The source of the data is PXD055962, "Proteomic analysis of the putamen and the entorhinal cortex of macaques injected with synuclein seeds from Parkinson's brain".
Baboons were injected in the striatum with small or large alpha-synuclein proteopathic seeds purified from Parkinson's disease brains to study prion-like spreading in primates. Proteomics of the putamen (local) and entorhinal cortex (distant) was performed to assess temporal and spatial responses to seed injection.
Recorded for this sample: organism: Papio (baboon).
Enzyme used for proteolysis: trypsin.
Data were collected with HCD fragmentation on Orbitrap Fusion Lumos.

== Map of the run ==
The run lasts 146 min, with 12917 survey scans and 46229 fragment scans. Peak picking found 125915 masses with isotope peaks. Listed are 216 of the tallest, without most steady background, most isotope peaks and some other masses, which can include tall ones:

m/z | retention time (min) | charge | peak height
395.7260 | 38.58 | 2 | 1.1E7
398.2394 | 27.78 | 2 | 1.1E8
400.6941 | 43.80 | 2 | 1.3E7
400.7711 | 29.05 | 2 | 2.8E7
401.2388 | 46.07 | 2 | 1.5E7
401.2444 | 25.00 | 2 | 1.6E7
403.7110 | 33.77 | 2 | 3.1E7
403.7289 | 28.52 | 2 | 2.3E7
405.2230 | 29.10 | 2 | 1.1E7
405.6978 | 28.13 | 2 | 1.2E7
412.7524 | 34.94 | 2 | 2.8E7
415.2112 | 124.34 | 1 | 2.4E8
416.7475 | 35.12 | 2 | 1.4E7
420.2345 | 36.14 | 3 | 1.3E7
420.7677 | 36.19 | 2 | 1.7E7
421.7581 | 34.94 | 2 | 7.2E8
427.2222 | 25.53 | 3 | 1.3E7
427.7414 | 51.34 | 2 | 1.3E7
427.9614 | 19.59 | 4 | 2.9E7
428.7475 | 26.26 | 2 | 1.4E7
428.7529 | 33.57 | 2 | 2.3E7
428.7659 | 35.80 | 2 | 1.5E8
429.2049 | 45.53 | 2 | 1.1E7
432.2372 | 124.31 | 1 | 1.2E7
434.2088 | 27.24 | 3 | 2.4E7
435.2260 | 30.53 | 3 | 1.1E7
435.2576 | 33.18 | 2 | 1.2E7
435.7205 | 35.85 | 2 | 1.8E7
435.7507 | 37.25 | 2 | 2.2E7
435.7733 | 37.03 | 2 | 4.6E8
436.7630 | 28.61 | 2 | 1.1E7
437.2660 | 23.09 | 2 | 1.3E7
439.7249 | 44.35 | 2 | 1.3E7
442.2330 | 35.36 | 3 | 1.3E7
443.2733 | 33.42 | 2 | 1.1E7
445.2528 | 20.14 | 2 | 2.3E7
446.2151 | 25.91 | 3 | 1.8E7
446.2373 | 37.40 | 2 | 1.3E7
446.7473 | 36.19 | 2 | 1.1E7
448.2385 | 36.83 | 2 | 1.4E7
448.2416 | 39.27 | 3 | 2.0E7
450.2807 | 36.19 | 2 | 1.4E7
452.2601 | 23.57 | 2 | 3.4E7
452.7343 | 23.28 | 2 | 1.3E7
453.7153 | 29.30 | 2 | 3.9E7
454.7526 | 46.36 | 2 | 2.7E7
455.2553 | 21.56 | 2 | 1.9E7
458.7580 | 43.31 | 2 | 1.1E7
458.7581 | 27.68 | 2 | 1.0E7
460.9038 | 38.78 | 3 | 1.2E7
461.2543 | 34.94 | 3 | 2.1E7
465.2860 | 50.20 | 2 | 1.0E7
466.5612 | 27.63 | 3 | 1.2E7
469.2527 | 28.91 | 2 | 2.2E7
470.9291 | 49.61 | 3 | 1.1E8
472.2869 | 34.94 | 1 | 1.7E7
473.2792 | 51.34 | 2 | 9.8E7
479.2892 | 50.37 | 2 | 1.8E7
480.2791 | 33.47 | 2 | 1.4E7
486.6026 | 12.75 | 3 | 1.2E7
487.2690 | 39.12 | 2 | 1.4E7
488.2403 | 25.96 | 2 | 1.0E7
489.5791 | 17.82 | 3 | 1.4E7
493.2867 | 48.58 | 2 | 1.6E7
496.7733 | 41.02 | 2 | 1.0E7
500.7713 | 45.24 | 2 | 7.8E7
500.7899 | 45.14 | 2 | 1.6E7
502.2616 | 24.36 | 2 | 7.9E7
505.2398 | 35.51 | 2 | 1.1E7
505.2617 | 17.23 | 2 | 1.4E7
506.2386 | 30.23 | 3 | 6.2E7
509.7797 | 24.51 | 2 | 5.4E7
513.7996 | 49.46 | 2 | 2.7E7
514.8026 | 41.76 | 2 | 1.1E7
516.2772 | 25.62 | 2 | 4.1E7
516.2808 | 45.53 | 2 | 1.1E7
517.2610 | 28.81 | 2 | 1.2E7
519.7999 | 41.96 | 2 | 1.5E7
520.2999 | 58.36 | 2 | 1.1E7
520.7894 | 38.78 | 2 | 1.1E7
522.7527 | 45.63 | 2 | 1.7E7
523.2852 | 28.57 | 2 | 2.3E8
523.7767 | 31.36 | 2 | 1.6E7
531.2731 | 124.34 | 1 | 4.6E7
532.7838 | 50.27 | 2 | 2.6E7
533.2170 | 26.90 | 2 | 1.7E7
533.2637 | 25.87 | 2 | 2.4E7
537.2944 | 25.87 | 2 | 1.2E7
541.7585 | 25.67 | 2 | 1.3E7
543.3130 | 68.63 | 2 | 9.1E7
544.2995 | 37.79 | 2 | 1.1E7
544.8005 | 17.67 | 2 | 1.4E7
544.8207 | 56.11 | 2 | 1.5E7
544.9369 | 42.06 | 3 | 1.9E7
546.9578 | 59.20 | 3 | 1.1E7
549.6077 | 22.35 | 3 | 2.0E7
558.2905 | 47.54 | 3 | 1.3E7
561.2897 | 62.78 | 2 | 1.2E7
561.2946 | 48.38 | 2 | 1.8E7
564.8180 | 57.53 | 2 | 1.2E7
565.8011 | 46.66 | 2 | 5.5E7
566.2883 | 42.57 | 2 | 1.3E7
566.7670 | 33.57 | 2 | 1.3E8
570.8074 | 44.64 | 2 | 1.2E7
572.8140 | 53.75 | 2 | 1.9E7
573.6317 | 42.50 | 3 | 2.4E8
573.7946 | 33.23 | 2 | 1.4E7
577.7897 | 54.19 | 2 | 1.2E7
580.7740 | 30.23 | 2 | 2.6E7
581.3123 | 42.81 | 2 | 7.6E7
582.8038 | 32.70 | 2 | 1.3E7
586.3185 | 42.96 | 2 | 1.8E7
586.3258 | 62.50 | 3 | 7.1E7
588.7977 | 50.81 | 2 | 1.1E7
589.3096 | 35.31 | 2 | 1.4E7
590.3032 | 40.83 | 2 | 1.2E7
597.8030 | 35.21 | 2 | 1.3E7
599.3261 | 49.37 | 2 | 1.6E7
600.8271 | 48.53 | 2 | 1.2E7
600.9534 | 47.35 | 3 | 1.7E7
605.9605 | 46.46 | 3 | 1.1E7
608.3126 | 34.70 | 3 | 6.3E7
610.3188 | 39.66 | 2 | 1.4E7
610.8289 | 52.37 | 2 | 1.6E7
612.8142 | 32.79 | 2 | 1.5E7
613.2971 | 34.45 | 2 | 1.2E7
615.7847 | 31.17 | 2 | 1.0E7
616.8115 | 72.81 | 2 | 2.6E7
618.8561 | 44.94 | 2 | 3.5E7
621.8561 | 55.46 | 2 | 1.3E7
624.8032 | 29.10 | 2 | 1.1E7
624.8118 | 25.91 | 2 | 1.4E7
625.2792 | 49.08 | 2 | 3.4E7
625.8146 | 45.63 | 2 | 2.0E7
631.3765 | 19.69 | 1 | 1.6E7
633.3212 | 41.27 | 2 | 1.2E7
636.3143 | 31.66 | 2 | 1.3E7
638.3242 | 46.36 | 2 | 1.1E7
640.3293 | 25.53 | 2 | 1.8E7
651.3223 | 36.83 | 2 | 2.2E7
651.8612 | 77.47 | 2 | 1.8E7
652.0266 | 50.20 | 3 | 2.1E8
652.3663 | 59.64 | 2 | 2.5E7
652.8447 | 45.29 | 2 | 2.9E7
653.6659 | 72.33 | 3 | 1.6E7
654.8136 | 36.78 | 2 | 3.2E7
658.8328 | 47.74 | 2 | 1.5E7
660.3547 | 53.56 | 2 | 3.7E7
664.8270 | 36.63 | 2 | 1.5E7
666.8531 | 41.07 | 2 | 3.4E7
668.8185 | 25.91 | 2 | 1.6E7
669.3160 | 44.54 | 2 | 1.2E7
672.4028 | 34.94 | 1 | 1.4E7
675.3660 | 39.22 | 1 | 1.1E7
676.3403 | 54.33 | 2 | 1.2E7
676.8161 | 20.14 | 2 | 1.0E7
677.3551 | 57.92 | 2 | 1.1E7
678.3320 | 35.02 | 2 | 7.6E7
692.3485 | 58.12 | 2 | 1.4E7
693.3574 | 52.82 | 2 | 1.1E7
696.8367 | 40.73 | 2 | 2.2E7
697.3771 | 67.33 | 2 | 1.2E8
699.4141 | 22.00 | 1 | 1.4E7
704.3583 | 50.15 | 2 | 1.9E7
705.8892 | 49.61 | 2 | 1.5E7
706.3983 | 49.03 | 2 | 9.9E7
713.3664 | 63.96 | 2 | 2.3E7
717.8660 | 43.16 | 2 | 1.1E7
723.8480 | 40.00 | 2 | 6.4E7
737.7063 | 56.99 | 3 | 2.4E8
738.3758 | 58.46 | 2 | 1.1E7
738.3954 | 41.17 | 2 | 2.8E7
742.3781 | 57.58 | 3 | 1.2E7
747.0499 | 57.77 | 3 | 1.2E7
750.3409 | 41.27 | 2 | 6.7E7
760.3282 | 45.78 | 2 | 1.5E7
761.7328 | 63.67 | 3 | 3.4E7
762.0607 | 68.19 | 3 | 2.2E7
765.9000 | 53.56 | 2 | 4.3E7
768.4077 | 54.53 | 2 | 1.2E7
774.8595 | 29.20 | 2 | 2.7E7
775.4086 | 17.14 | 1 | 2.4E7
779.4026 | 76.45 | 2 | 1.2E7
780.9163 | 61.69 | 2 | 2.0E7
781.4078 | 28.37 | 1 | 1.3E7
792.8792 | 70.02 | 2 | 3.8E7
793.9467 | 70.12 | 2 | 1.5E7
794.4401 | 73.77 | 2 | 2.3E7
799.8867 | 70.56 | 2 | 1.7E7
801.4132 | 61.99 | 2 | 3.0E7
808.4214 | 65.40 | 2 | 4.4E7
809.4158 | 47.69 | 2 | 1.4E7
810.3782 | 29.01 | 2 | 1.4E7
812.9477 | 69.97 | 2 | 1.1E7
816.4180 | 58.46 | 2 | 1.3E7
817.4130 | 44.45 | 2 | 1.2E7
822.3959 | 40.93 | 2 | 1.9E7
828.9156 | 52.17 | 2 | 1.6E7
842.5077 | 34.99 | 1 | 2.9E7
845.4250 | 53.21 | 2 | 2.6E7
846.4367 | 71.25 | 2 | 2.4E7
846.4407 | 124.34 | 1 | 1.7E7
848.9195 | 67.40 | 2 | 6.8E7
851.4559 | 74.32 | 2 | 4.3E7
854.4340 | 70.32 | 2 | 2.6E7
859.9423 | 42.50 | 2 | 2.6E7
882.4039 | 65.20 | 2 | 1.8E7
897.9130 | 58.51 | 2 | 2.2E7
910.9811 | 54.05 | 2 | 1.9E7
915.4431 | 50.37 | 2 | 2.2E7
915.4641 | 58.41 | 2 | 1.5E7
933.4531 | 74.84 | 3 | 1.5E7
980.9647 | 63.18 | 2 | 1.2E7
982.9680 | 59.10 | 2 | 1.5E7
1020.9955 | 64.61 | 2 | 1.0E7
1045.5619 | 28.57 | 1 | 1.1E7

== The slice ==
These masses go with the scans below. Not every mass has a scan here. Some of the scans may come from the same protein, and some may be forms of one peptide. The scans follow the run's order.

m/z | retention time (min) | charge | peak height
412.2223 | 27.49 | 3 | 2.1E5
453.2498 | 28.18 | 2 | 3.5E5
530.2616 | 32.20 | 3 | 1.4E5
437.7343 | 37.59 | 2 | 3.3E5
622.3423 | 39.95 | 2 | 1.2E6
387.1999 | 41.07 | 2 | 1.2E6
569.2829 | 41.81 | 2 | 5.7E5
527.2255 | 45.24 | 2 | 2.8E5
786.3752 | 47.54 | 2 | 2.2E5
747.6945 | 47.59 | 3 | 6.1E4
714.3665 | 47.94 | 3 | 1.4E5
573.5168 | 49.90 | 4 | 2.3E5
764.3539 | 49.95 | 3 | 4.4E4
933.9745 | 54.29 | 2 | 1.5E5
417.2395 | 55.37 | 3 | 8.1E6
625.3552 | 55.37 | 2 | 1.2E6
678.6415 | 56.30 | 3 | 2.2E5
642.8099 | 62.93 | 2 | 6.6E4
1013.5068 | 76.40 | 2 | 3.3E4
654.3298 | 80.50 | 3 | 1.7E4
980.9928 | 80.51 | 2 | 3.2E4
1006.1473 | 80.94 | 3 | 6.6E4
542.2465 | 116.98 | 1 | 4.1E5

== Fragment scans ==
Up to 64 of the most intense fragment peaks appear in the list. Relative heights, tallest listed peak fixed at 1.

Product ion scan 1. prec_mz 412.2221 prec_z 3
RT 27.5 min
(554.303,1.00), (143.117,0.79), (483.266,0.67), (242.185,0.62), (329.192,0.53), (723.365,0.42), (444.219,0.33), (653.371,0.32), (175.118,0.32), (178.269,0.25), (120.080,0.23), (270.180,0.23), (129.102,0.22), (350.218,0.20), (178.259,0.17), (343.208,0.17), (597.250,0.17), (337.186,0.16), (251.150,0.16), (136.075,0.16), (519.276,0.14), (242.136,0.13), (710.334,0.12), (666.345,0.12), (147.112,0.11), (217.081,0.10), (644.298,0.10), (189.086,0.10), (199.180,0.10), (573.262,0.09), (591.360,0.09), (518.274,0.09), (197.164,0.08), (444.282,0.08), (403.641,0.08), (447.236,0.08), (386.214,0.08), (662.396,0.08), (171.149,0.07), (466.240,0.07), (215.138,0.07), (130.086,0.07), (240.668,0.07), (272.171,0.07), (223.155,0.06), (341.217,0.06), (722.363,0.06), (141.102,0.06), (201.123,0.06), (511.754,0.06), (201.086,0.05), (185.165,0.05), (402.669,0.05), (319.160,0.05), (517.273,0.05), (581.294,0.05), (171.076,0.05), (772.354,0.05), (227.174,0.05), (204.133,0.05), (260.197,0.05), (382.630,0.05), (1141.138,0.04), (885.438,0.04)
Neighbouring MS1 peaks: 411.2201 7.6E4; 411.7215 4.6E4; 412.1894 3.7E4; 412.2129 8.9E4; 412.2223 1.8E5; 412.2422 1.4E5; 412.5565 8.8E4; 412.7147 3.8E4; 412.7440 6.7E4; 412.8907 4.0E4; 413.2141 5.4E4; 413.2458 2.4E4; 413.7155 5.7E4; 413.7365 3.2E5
Rank 1: VIHLQAEN(+0.98)GPR - 0.99
Labelled peaks: 175.118 y(1); 185.165 a(2); 272.171 y(2); 329.192 y(3); 350.218 b(3); 444.219 y(4); 511.754 y(9)^2+; 573.262 y(5); 591.360 b(5); 644.298 y(6); 662.396 b(6); 772.354 y(7); 885.438 y(8)

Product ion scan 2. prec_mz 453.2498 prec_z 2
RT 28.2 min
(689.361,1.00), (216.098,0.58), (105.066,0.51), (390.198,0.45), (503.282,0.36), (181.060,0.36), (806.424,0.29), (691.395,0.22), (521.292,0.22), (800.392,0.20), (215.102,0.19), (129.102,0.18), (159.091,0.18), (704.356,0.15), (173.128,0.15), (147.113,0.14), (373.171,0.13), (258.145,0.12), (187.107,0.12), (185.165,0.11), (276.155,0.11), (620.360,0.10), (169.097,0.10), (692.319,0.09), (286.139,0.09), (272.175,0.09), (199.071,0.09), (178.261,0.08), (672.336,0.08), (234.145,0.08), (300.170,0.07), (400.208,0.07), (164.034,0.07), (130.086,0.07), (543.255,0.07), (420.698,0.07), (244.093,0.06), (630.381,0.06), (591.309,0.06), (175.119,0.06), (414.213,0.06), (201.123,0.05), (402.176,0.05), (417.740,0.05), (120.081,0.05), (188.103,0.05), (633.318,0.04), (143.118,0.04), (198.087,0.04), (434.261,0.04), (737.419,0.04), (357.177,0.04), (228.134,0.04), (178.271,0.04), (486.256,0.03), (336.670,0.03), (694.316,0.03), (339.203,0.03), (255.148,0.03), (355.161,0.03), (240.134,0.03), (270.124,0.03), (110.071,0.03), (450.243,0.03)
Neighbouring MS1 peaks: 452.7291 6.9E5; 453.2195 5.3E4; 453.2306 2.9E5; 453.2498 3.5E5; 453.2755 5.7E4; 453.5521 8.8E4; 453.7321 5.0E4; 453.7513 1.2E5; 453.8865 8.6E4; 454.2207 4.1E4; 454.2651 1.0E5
Rank 1: VDAVSSLSK - 0.99
Labelled peaks: 129.102 y(1)-H2O; 130.086 y(1)-NH3; 147.113 y(1); 187.107 a(2); 215.102 b(2); 234.145 y(2); 258.145 a(3); 286.139 b(3); 373.171 internal-DAVS; 434.261 y(4); 503.282 y(5)-H2O; 521.292 y(5); 620.360 y(6); 691.395 y(7); 806.424 y(8)

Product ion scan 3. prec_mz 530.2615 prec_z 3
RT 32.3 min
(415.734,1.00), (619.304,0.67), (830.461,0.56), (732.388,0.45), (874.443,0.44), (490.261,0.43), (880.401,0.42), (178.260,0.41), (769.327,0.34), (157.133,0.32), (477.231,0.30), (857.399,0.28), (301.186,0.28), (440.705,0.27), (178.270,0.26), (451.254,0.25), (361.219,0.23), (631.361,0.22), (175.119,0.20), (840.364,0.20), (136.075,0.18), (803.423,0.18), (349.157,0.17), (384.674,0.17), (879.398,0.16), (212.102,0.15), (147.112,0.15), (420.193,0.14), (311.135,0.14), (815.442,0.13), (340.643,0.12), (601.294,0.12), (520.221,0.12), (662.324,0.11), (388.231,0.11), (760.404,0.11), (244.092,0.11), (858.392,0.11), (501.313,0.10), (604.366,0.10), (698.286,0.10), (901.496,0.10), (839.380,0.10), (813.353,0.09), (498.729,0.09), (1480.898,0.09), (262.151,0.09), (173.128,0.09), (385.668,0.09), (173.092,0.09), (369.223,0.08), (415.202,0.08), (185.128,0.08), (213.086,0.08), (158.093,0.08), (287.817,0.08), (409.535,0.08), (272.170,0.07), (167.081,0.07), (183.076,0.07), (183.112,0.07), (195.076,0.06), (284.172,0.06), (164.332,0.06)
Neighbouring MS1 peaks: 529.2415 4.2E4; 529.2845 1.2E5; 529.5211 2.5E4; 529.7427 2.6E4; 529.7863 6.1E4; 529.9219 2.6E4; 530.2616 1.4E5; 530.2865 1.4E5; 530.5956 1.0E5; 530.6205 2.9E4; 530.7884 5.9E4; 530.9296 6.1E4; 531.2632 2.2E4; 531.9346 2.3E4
Rank 1: QFSHTNAALEEVSR - 0.99
Labelled peaks: 158.093 y(1)-NH3; 175.119 y(1); 262.151 y(2); 349.157 b(6)-H2O^2+; 361.219 y(3); 384.674 b(7)-H2O^2+; 420.193 b(8)-H2O^2+; 477.231 b(9)-NH3^2+; 490.261 y(4); 601.294 y(5)-H2O; 619.304 y(5); 698.286 b(6)-NH3; 732.388 y(6); 769.327 b(7)-NH3; 803.423 y(7); 839.380 b(8)-H2O; 840.364 b(8)-NH3

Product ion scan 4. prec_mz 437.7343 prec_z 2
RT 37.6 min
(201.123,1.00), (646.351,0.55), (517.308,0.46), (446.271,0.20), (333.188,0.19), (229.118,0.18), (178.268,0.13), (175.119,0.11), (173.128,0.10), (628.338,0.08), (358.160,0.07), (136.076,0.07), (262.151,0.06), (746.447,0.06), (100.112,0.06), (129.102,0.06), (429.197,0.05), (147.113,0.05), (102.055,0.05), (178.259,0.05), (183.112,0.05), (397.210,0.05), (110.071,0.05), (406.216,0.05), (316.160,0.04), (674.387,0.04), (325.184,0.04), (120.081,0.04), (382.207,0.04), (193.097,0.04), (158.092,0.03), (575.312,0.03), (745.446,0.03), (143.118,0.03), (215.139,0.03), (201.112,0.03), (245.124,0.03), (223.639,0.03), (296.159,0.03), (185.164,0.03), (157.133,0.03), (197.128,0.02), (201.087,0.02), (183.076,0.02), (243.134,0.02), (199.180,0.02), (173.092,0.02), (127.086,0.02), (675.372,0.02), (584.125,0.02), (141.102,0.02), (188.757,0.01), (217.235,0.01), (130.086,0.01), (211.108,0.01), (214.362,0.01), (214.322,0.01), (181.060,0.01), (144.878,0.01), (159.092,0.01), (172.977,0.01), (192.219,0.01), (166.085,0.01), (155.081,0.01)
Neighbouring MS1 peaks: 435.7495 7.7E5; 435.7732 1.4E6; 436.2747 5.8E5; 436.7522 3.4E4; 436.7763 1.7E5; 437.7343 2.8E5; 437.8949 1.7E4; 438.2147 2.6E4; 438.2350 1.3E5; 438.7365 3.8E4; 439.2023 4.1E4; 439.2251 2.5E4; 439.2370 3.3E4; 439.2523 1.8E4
Rank 1: DLEAIASR - 0.99
Labelled peaks: 102.055 imm(E); 158.092 y(1)-NH3; 173.092 internal-EA-CO; 175.119 y(1); 183.076 internal-EA-H2O; 201.087 internal-EA; 201.123 a(2); 211.108 b(2)-H2O; 215.139 internal-LE-CO; 223.639 y(4)^2+; 229.118 b(2); 243.134 internal-LE; 245.124 y(2)-NH3; 262.151 y(2); 316.160 y(3)-NH3; 333.188 y(3); 358.160 b(3); 429.197 b(4); 446.271 y(4); 517.308 y(5); 628.338 y(6)-H2O; 646.351 y(6)

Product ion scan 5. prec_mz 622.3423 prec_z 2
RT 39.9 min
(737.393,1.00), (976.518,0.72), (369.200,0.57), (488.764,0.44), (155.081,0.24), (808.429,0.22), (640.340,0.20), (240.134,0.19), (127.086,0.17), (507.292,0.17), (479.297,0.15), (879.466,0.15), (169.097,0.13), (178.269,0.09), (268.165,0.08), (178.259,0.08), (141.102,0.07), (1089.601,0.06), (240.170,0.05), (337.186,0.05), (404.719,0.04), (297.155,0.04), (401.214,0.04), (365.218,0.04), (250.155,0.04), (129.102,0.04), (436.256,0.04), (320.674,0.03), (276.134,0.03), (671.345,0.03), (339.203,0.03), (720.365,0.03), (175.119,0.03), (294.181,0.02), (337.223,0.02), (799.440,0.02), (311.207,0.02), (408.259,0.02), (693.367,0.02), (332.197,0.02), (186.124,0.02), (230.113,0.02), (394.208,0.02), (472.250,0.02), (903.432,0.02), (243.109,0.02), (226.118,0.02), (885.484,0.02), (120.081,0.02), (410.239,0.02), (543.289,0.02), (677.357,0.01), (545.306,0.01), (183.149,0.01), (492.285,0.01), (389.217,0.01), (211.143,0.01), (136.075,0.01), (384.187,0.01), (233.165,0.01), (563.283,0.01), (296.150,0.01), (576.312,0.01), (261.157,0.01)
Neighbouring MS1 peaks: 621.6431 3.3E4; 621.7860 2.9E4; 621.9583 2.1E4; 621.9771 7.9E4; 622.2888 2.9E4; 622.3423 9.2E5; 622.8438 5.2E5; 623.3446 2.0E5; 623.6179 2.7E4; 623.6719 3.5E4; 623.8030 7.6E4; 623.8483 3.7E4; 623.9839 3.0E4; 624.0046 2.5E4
Rank 1: GPLPAAPPAAPER - 0.99
Labelled peaks: 127.086 a(2); 141.102 internal-PA-CO; 155.081 b(2); 169.097 internal-PA; 175.119 y(1); 183.149 internal-PL-CO; 211.143 internal-PL; 240.134 internal-PAA; 240.170 a(3); 250.155 b(3)-H2O; 268.165 b(3); 320.674 y(6)^2+; 337.186 internal-PAAP; 337.223 a(4); 365.218 b(4); 369.200 y(7)^2+; 384.187 y(3)-NH3; 401.214 y(3); 404.719 y(8)^2+; 408.259 a(5); 436.256 b(5); 472.250 y(4); 479.297 a(6); 488.764 y(10)^2+; 507.292 b(6); 543.289 y(5); 545.306 y(11)^2+; 563.283 internal-PPAAPE; 640.340 y(6); 720.365 y(7)-NH3; 737.393 y(7); 808.429 y(8); 879.466 y(9); 976.518 y(10); 1089.601 y(11)

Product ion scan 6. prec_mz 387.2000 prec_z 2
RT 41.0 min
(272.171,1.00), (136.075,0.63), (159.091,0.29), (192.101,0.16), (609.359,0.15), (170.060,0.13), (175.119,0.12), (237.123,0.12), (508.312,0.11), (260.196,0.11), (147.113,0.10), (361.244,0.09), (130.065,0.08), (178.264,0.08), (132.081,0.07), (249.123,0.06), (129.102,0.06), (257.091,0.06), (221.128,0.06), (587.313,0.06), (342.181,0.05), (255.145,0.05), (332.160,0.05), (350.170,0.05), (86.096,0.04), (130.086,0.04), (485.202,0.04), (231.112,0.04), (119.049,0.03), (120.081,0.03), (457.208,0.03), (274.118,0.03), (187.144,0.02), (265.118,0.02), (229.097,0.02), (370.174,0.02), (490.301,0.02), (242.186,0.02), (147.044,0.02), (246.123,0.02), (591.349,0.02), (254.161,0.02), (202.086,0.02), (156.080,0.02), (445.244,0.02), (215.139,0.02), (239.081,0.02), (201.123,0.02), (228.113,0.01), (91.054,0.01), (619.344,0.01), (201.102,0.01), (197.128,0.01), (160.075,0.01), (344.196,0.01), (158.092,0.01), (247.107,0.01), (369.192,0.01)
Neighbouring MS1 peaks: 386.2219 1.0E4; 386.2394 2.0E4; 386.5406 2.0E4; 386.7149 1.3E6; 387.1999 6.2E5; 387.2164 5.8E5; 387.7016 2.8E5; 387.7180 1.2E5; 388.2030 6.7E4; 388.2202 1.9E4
Rank 1: WSPAQGK - 0.80; alternatively other - 0.20
Labelled peaks: 129.102 y(1)-H2O; 130.086 y(1)-NH3; 147.113 y(1); 159.091 imm(W); 246.123 a(2); 274.118 b(2); 587.313 y(6)

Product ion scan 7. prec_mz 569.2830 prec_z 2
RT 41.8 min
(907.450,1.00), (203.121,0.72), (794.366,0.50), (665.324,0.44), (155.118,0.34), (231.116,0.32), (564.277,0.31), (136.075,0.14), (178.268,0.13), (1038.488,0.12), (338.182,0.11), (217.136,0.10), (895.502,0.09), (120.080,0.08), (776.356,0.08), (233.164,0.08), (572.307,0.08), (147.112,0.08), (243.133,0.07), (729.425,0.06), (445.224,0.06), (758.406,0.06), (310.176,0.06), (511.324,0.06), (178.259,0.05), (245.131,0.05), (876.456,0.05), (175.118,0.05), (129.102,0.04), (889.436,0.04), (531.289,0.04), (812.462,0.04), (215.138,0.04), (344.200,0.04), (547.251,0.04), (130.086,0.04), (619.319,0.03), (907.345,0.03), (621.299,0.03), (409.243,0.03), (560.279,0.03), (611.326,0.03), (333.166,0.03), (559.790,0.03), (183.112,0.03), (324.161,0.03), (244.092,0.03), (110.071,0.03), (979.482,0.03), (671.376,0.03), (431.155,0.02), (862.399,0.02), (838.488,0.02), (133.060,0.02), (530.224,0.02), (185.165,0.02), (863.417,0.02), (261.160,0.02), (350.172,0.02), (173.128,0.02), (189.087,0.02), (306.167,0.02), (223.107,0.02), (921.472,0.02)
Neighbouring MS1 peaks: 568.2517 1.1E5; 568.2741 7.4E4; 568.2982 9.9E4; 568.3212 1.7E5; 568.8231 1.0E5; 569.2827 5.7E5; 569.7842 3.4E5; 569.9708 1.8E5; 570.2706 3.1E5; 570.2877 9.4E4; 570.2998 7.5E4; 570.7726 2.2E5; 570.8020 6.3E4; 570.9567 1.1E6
Rank 1: VMLETPEYR - 0.99
Labelled peaks: 136.075 imm(Y); 175.118 y(1); 203.121 a(2); 215.138 internal-LE-CO; 217.136 internal-ML-CO; 231.116 b(2); 243.133 internal-LE; 245.131 internal-ML; 324.161 y(5)-H2O^2+; 333.166 y(5)^2+; 338.182 y(2); 344.200 b(3); 445.224 y(7)-H2O^2+; 547.251 y(4)-NH3; 560.279 p-H2O^2+; 564.277 y(4); 665.324 y(5); 776.356 y(6)-H2O; 794.366 y(6); 889.436 y(7)-H2O; 907.450 y(7); 1038.488 y(8)
Further peaks fit a co-eluting peptide: ESYSVYVYK [z=2] - 147.112 y(1); 310.176 y(2); 409.243 y(3); 572.307 y(4); 671.376 y(5); 758.406 y(6); 921.472 y(7)

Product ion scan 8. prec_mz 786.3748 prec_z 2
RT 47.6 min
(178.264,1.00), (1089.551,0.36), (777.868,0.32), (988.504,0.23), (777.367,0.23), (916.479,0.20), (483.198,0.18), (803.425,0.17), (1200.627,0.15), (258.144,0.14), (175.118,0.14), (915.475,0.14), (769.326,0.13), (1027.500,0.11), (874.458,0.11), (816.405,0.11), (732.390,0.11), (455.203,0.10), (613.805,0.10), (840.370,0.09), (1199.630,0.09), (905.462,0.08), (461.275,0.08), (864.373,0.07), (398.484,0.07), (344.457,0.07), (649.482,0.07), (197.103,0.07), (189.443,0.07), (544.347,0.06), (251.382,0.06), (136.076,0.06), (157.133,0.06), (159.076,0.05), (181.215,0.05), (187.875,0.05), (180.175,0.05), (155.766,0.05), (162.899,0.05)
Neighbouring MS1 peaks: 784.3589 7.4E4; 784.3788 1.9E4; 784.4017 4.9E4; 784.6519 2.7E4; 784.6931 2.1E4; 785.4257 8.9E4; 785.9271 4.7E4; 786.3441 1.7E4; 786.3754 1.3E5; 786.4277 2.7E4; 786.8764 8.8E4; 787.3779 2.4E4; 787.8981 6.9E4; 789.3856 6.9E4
Compared with scan 3, the neutral mass is about 17.03 Da lighter. The peaks in common include scan 3's y(1), y(6) and y(7).
Rank 1: (-17.03)-QFSHTNAALEEVSR - 0.99
Labelled peaks: 175.118 y(1); 455.203 a(4); 483.198 b(4); 613.805 y(11)^2+; 732.390 y(6); 769.326 b(7); 777.367 p-H2O^2+; 777.868 p-NH3^2+; 803.425 y(7); 840.370 b(8); 874.458 y(8); 988.504 y(9); 1089.551 y(10)

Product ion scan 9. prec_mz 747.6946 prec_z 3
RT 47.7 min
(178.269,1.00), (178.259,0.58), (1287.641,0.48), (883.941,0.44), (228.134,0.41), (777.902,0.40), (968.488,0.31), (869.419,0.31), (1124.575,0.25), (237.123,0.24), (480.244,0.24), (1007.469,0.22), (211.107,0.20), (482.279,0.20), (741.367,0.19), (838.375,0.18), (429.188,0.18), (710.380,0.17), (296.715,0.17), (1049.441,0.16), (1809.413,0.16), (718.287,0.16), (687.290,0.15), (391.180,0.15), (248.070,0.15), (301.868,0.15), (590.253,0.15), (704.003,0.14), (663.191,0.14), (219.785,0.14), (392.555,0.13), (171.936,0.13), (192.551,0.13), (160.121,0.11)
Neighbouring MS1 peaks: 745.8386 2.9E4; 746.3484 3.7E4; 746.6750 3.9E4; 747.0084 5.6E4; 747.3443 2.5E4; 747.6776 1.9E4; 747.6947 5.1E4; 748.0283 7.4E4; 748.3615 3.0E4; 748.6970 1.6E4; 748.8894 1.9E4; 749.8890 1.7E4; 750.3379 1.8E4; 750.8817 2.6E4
Rank 1: VQSC(+57.02)PDPAVYGVVQSGDHLGR - 0.90
Labelled peaks: 211.107 b(2)-NH3; 228.134 b(2); 248.070 internal-SC(+57.02); 480.244 internal-PDPAV; 482.279 y(4); 741.367 y(7); 777.902 y(15)^2+; 869.419 y(8); 883.941 y(17)^2+; 968.488 y(9); 1007.469 y(19)^2+; 1124.575 y(11); 1287.641 y(12)

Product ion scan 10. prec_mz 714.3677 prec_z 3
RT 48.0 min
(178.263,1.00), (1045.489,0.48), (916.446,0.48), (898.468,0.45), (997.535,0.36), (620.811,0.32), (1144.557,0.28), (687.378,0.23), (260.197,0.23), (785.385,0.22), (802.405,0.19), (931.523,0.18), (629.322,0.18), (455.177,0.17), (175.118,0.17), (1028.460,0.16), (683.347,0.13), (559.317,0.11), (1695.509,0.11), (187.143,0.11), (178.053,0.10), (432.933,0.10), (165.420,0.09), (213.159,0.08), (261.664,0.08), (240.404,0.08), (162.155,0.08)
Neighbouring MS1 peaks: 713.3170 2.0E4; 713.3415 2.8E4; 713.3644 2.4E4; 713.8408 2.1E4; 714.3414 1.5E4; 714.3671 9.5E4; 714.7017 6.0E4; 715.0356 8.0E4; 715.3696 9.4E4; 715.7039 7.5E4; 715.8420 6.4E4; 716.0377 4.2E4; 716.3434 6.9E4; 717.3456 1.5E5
Rank 1: MAKPEEVLVVENDQGEVVR - 0.99
Labelled peaks: 175.118 y(1); 213.159 internal-VL; 559.317 y(5); 687.378 y(6); 785.385 b(7); 802.405 y(7); 898.468 b(8); 916.446 y(8); 997.535 b(9); 1028.460 y(9)-NH3; 1045.489 y(9); 1144.557 y(10)

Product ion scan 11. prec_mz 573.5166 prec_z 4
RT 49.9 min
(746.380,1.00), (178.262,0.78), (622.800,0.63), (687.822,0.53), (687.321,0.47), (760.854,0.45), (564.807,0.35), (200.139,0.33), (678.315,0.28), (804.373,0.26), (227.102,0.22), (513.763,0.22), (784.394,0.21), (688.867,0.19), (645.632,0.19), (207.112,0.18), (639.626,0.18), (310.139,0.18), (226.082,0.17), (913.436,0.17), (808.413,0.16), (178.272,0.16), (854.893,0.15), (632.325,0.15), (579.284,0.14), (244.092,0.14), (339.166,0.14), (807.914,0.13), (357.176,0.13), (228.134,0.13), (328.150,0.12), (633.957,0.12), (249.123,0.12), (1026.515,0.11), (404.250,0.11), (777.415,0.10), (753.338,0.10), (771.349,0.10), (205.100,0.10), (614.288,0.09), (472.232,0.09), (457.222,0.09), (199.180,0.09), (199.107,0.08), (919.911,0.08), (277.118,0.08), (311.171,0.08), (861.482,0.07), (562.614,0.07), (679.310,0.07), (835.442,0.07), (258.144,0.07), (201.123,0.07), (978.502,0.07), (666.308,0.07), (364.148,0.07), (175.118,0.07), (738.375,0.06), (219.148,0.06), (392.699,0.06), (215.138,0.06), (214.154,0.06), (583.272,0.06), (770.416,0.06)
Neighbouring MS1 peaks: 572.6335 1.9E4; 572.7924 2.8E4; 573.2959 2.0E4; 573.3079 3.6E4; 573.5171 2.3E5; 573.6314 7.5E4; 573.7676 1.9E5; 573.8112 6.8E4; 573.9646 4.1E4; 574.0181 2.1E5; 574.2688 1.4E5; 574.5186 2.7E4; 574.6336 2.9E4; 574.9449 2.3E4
Rank 1: ENLPETSFESMIEHENKEK - 0.99
Labelled peaks: 199.107 internal-PE-CO; 200.139 internal-NL-CO; 226.082 b(2)-H2O; 227.102 internal-PE; 228.134 internal-NL; 244.092 b(2); 249.123 internal-FE-CO; 258.144 y(2)-H2O; 277.118 internal-FE; 310.139 internal-PET-H2O; 328.150 internal-PET; 339.166 b(3)-H2O; 357.176 b(3); 364.148 internal-SFE; 392.699 y(6)^2+; 404.250 y(3); 457.222 y(7)^2+; 513.763 y(8)^2+; 579.284 y(9)^2+; 583.272 b(5); 614.288 y(10)-NH3^2+; 622.800 y(10)^2+; 645.632 y(16)^3+; 666.308 b(6)-H2O; 678.315 y(11)-H2O^2+; 687.321 y(11)^2+; 687.822 y(11)^2+ 13C; 753.338 b(7)-H2O; 760.854 y(12)^2+; 771.349 b(7); 784.394 y(6); 804.373 y(13)^2+; 854.893 y(14)^2+; 913.436 y(7); 1026.515 y(8)

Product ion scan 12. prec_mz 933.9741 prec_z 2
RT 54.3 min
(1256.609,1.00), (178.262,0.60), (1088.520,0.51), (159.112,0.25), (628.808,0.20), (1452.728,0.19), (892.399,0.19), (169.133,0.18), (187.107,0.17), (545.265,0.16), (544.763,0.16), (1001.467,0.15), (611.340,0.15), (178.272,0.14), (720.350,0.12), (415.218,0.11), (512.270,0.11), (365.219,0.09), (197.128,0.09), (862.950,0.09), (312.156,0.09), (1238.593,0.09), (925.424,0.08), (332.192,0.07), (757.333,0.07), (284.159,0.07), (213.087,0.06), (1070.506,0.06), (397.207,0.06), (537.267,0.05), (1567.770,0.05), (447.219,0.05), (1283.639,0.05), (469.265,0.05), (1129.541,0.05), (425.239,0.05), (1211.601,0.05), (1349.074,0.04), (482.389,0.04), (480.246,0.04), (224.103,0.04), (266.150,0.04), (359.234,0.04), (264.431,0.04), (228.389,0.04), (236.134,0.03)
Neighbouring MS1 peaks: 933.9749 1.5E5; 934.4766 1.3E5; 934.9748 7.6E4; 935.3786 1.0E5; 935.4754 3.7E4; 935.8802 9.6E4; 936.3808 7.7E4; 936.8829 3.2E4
Rank 1: SVIDPVPAPVGDSSVDGGAK - 0.99
Labelled peaks: 159.112 a(2); 169.133 internal-PV-CO; 187.107 b(2); 197.128 internal-PV; 213.087 internal-DP; 266.150 internal-PAP; 312.156 internal-DPV; 332.192 y(4); 365.219 internal-PVPA; 397.207 b(4)-H2O; 415.218 b(4); 425.239 internal-VIDP; 447.219 y(5); 512.270 b(5); 537.267 internal-PAPVGD; 544.763 y(12)^2+; 545.265 y(12)^2+ 13C; 611.340 b(6); 628.808 y(14)^2+; 720.350 y(8); 892.399 y(10); 1070.506 y(12)-H2O; 1088.520 y(12); 1238.593 y(14)-H2O; 1256.609 y(14); 1452.728 y(16); 1567.770 y(17)

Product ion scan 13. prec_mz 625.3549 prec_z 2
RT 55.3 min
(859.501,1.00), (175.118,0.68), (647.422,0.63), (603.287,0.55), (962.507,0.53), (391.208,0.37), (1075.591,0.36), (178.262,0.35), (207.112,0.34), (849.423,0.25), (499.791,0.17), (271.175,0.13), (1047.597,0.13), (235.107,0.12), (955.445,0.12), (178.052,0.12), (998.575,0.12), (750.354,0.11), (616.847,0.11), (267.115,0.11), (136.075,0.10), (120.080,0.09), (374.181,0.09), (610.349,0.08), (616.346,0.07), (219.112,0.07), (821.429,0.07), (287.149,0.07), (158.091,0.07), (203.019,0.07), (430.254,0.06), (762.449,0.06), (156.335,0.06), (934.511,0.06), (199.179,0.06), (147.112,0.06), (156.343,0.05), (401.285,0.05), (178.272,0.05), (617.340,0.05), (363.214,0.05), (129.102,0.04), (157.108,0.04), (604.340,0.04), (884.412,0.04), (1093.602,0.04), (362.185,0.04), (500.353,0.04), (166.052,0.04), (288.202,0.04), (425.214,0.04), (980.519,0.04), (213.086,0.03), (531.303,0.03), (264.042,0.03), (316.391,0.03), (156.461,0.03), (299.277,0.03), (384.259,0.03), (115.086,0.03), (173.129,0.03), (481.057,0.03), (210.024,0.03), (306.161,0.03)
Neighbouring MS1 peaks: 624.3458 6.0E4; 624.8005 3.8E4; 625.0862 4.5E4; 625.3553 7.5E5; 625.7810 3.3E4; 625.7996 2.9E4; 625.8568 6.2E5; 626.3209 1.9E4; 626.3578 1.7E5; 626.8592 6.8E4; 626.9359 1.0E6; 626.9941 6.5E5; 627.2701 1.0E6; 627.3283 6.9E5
Rank 1: SFRPDFVLIR - 0.99
Labelled peaks: 120.080 imm(F); 157.108 y(1)-H2O; 158.091 y(1)-NH3; 175.118 y(1); 207.112 a(2); 213.086 internal-PD; 235.107 b(2); 271.175 y(2)-NH3; 288.202 y(2); 363.214 a(3); 374.181 b(3)-NH3; 384.259 y(3)-NH3; 391.208 b(3); 401.285 y(3); 425.214 b(7)^2+; 430.254 y(7)^2+; 499.791 y(8)-NH3^2+; 500.353 y(4); 603.287 b(5); 616.346 p-H2O^2+; 616.847 p-NH3^2+; 647.422 y(5); 750.354 b(6); 762.449 y(6); 821.429 a(7); 849.423 b(7); 859.501 y(7); 934.511 a(8); 962.507 b(8); 998.575 y(8)-NH3; 1047.597 a(9); 1075.591 b(9)

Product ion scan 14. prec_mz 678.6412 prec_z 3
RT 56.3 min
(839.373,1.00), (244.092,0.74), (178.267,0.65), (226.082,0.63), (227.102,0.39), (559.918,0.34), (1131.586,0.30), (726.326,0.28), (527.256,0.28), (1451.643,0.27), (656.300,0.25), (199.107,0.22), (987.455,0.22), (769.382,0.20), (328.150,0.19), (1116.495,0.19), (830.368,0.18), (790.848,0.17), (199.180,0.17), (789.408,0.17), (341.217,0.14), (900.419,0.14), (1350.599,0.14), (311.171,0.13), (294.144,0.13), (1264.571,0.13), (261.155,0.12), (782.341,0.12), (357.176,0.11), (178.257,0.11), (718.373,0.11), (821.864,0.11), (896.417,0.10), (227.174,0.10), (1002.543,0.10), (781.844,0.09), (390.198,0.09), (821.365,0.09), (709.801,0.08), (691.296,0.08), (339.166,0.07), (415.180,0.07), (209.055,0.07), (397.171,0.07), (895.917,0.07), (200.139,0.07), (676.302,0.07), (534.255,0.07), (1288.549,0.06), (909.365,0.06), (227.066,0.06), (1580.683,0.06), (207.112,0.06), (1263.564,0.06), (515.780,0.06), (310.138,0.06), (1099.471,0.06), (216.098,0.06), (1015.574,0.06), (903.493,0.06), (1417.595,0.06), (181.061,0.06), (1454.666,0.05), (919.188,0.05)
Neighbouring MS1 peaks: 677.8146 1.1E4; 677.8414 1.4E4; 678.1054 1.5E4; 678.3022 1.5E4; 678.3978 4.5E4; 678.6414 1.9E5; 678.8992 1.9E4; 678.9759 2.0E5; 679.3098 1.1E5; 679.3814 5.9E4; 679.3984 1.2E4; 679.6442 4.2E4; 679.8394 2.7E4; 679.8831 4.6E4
Relative to scan 11, this peptide measures about 257.14 Da lighter. The peaks in common include scan 11's b(2) and b(3). Shifted by that mass, divided by the ion's charge: scan 11's y(6) to 527.256 (y(4) here), y(7) to 656.300 (y(5) here), y(8) to 769.382 (y(6) here), y(14)^2+ to 726.326 (y(12)^2+ here), y(16)^3+ to 559.918 (y(14)^3+ here).
Rank 1: ENLPETSFESMIEHENK - 0.99
Labelled peaks: 199.107 internal-PE-CO; 216.098 a(2); 226.082 b(2)-H2O; 227.066 b(2)-NH3; 227.102 internal-PE; 244.092 b(2); 261.155 y(2); 310.138 internal-PET-H2O; 328.150 internal-PET; 339.166 b(3)-H2O; 357.176 b(3); 390.198 y(3); 415.180 internal-PETS; 527.256 y(4); 559.918 y(14)^3+; 656.300 y(5); 691.296 internal-PETSFE; 726.326 y(12)^2+; 769.382 y(6); 781.844 y(13)-H2O^2+; 782.341 y(13)-NH3^2+; 790.848 y(13)^2+; 830.368 y(14)-H2O^2+; 839.373 y(14)^2+; 895.917 y(15)^2+; 896.417 y(15)^2+ 13C; 900.419 y(7); 987.455 y(8); 1099.471 y(9)-NH3; 1116.495 y(9); 1263.564 y(10); 1350.599 y(11); 1451.643 y(12); 1580.683 y(13)
Further peaks fit a co-eluting peptide: IVQLLAGVADQTK [z=2] - 341.217 b(3); 718.373 y(7); 789.408 y(8); 1015.574 y(10)

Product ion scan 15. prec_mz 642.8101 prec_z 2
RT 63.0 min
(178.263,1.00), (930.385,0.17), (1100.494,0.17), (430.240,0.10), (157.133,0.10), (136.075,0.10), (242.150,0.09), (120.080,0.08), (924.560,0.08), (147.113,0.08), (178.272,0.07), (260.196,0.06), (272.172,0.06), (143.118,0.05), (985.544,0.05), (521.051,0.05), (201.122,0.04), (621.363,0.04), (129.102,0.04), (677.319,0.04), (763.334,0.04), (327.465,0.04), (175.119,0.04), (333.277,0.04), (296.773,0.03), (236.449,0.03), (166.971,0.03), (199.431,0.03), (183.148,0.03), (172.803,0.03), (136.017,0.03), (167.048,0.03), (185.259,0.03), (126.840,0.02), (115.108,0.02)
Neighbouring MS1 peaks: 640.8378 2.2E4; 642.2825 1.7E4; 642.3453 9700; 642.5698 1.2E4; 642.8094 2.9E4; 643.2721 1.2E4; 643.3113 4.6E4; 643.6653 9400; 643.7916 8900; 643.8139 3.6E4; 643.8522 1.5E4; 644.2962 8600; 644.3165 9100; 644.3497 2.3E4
Rank 1: ALGITDMFDSSK - 0.90
Labelled peaks: 120.080 imm(F); 129.102 y(1)-H2O; 147.113 y(1); 157.133 a(2); 242.150 b(3); 930.385 y(8); 1100.494 y(10)

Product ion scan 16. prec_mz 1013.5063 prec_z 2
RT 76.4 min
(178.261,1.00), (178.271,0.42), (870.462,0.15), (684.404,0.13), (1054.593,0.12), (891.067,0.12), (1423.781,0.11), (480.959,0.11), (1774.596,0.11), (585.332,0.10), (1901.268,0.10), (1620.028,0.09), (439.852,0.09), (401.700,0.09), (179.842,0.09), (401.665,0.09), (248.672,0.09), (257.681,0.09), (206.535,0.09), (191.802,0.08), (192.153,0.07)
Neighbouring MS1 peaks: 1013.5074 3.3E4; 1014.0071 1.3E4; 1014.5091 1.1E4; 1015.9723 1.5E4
Rank 1: AEDSEAALNAALADVPELAR - 0.90
Labelled peaks: 585.332 y(5); 684.404 y(6); 870.462 y(8); 1423.781 y(14)

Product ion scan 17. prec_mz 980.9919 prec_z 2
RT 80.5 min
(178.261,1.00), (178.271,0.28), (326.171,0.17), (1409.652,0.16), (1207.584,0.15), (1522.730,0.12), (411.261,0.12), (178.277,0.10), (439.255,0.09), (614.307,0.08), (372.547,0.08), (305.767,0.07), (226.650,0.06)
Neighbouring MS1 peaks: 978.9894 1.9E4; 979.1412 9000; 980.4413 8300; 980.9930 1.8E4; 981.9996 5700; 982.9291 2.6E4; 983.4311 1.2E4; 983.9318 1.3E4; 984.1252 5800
Rank 1: LPDLISDALFC(+57.02)NGQIER - 0.90
Labelled peaks: 326.171 b(3); 411.261 a(4); 439.255 b(4); 1207.584 y(10); 1409.652 y(12); 1522.730 y(13)

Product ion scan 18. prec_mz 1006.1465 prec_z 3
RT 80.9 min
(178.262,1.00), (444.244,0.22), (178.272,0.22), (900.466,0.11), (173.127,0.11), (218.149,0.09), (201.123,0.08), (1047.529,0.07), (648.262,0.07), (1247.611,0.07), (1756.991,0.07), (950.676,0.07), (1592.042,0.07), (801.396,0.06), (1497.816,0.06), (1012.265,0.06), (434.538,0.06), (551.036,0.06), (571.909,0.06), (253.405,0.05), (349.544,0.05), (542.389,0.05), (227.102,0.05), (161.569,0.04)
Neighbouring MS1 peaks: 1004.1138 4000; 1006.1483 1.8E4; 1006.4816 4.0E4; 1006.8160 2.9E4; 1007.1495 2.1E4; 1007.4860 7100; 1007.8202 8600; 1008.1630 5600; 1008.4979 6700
Rank 1: SLEPLPSSGPDFGGLGEEAEFVEVEPEAK - 0.90
Labelled peaks: 173.127 a(2); 201.123 b(2); 218.149 y(2); 444.244 y(4); 801.396 y(7); 900.466 y(8); 1047.529 y(9); 1247.611 y(11)

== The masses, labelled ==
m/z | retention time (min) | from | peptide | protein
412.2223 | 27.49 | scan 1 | VIHLQAEN(+0.98)GPR | HAPLN1
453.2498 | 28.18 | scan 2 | VDAVSSLSK | RTN3
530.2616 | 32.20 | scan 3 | QFSHTNAALEEVSR | RTN3
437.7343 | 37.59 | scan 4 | DLEAIASR | SPTBN2
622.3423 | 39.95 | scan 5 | GPLPAAPPAAPER | RTN4
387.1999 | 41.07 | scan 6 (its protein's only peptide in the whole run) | WSPAQGK (uncertain) | ZNF232, if the peptide is right (rests on one peptide)
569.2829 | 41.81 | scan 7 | VMLETPEYR | CYRIB
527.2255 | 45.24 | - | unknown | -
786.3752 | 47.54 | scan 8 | (-17.03)-QFSHTNAALEEVSR | RTN3
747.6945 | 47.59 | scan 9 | VQSC(+57.02)PDPAVYGVVQSGDHLGR | UBE2O
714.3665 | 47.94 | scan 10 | MAKPEEVLVVENDQGEVVR | XPO1
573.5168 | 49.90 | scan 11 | ENLPETSFESMIEHENKEK | RTN4
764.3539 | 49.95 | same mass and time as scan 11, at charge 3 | ENLPETSFESMIEHENKEK | RTN4
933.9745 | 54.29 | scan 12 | SVIDPVPAPVGDSSVDGGAK | PAK2
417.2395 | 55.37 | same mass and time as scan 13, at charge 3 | SFRPDFVLIR | SYN2
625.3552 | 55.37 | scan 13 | SFRPDFVLIR | SYN2
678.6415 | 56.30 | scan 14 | ENLPETSFESMIEHENK | RTN4
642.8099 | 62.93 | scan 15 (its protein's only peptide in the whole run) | ALGITDMFDSSK | SERPINE2 (rests on one peptide)
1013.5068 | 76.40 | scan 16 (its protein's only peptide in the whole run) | AEDSEAALNAALADVPELAR | GBE1 (rests on one peptide)
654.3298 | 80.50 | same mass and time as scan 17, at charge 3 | LPDLISDALFC(+57.02)NGQIER | NRXN1
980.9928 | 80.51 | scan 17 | LPDLISDALFC(+57.02)NGQIER | NRXN1
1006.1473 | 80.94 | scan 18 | SLEPLPSSGPDFGGLGEEAEFVEVEPEAK | SAMM50
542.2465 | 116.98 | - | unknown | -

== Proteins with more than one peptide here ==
- Scans 2, 3 and 8: 2 peptides of Reticulon (RTN3, A0A2I3LIZ9, Papio anubis). These scans cover residues 314-327 and 816-824 of its 1030 residues.
- Scans 5, 11 and 14: 3 peptides of Reticulon (RTN4, A0A096N0R3, Papio anubis). These scans cover residues 93-105 and 771-789 of its 1194 residues.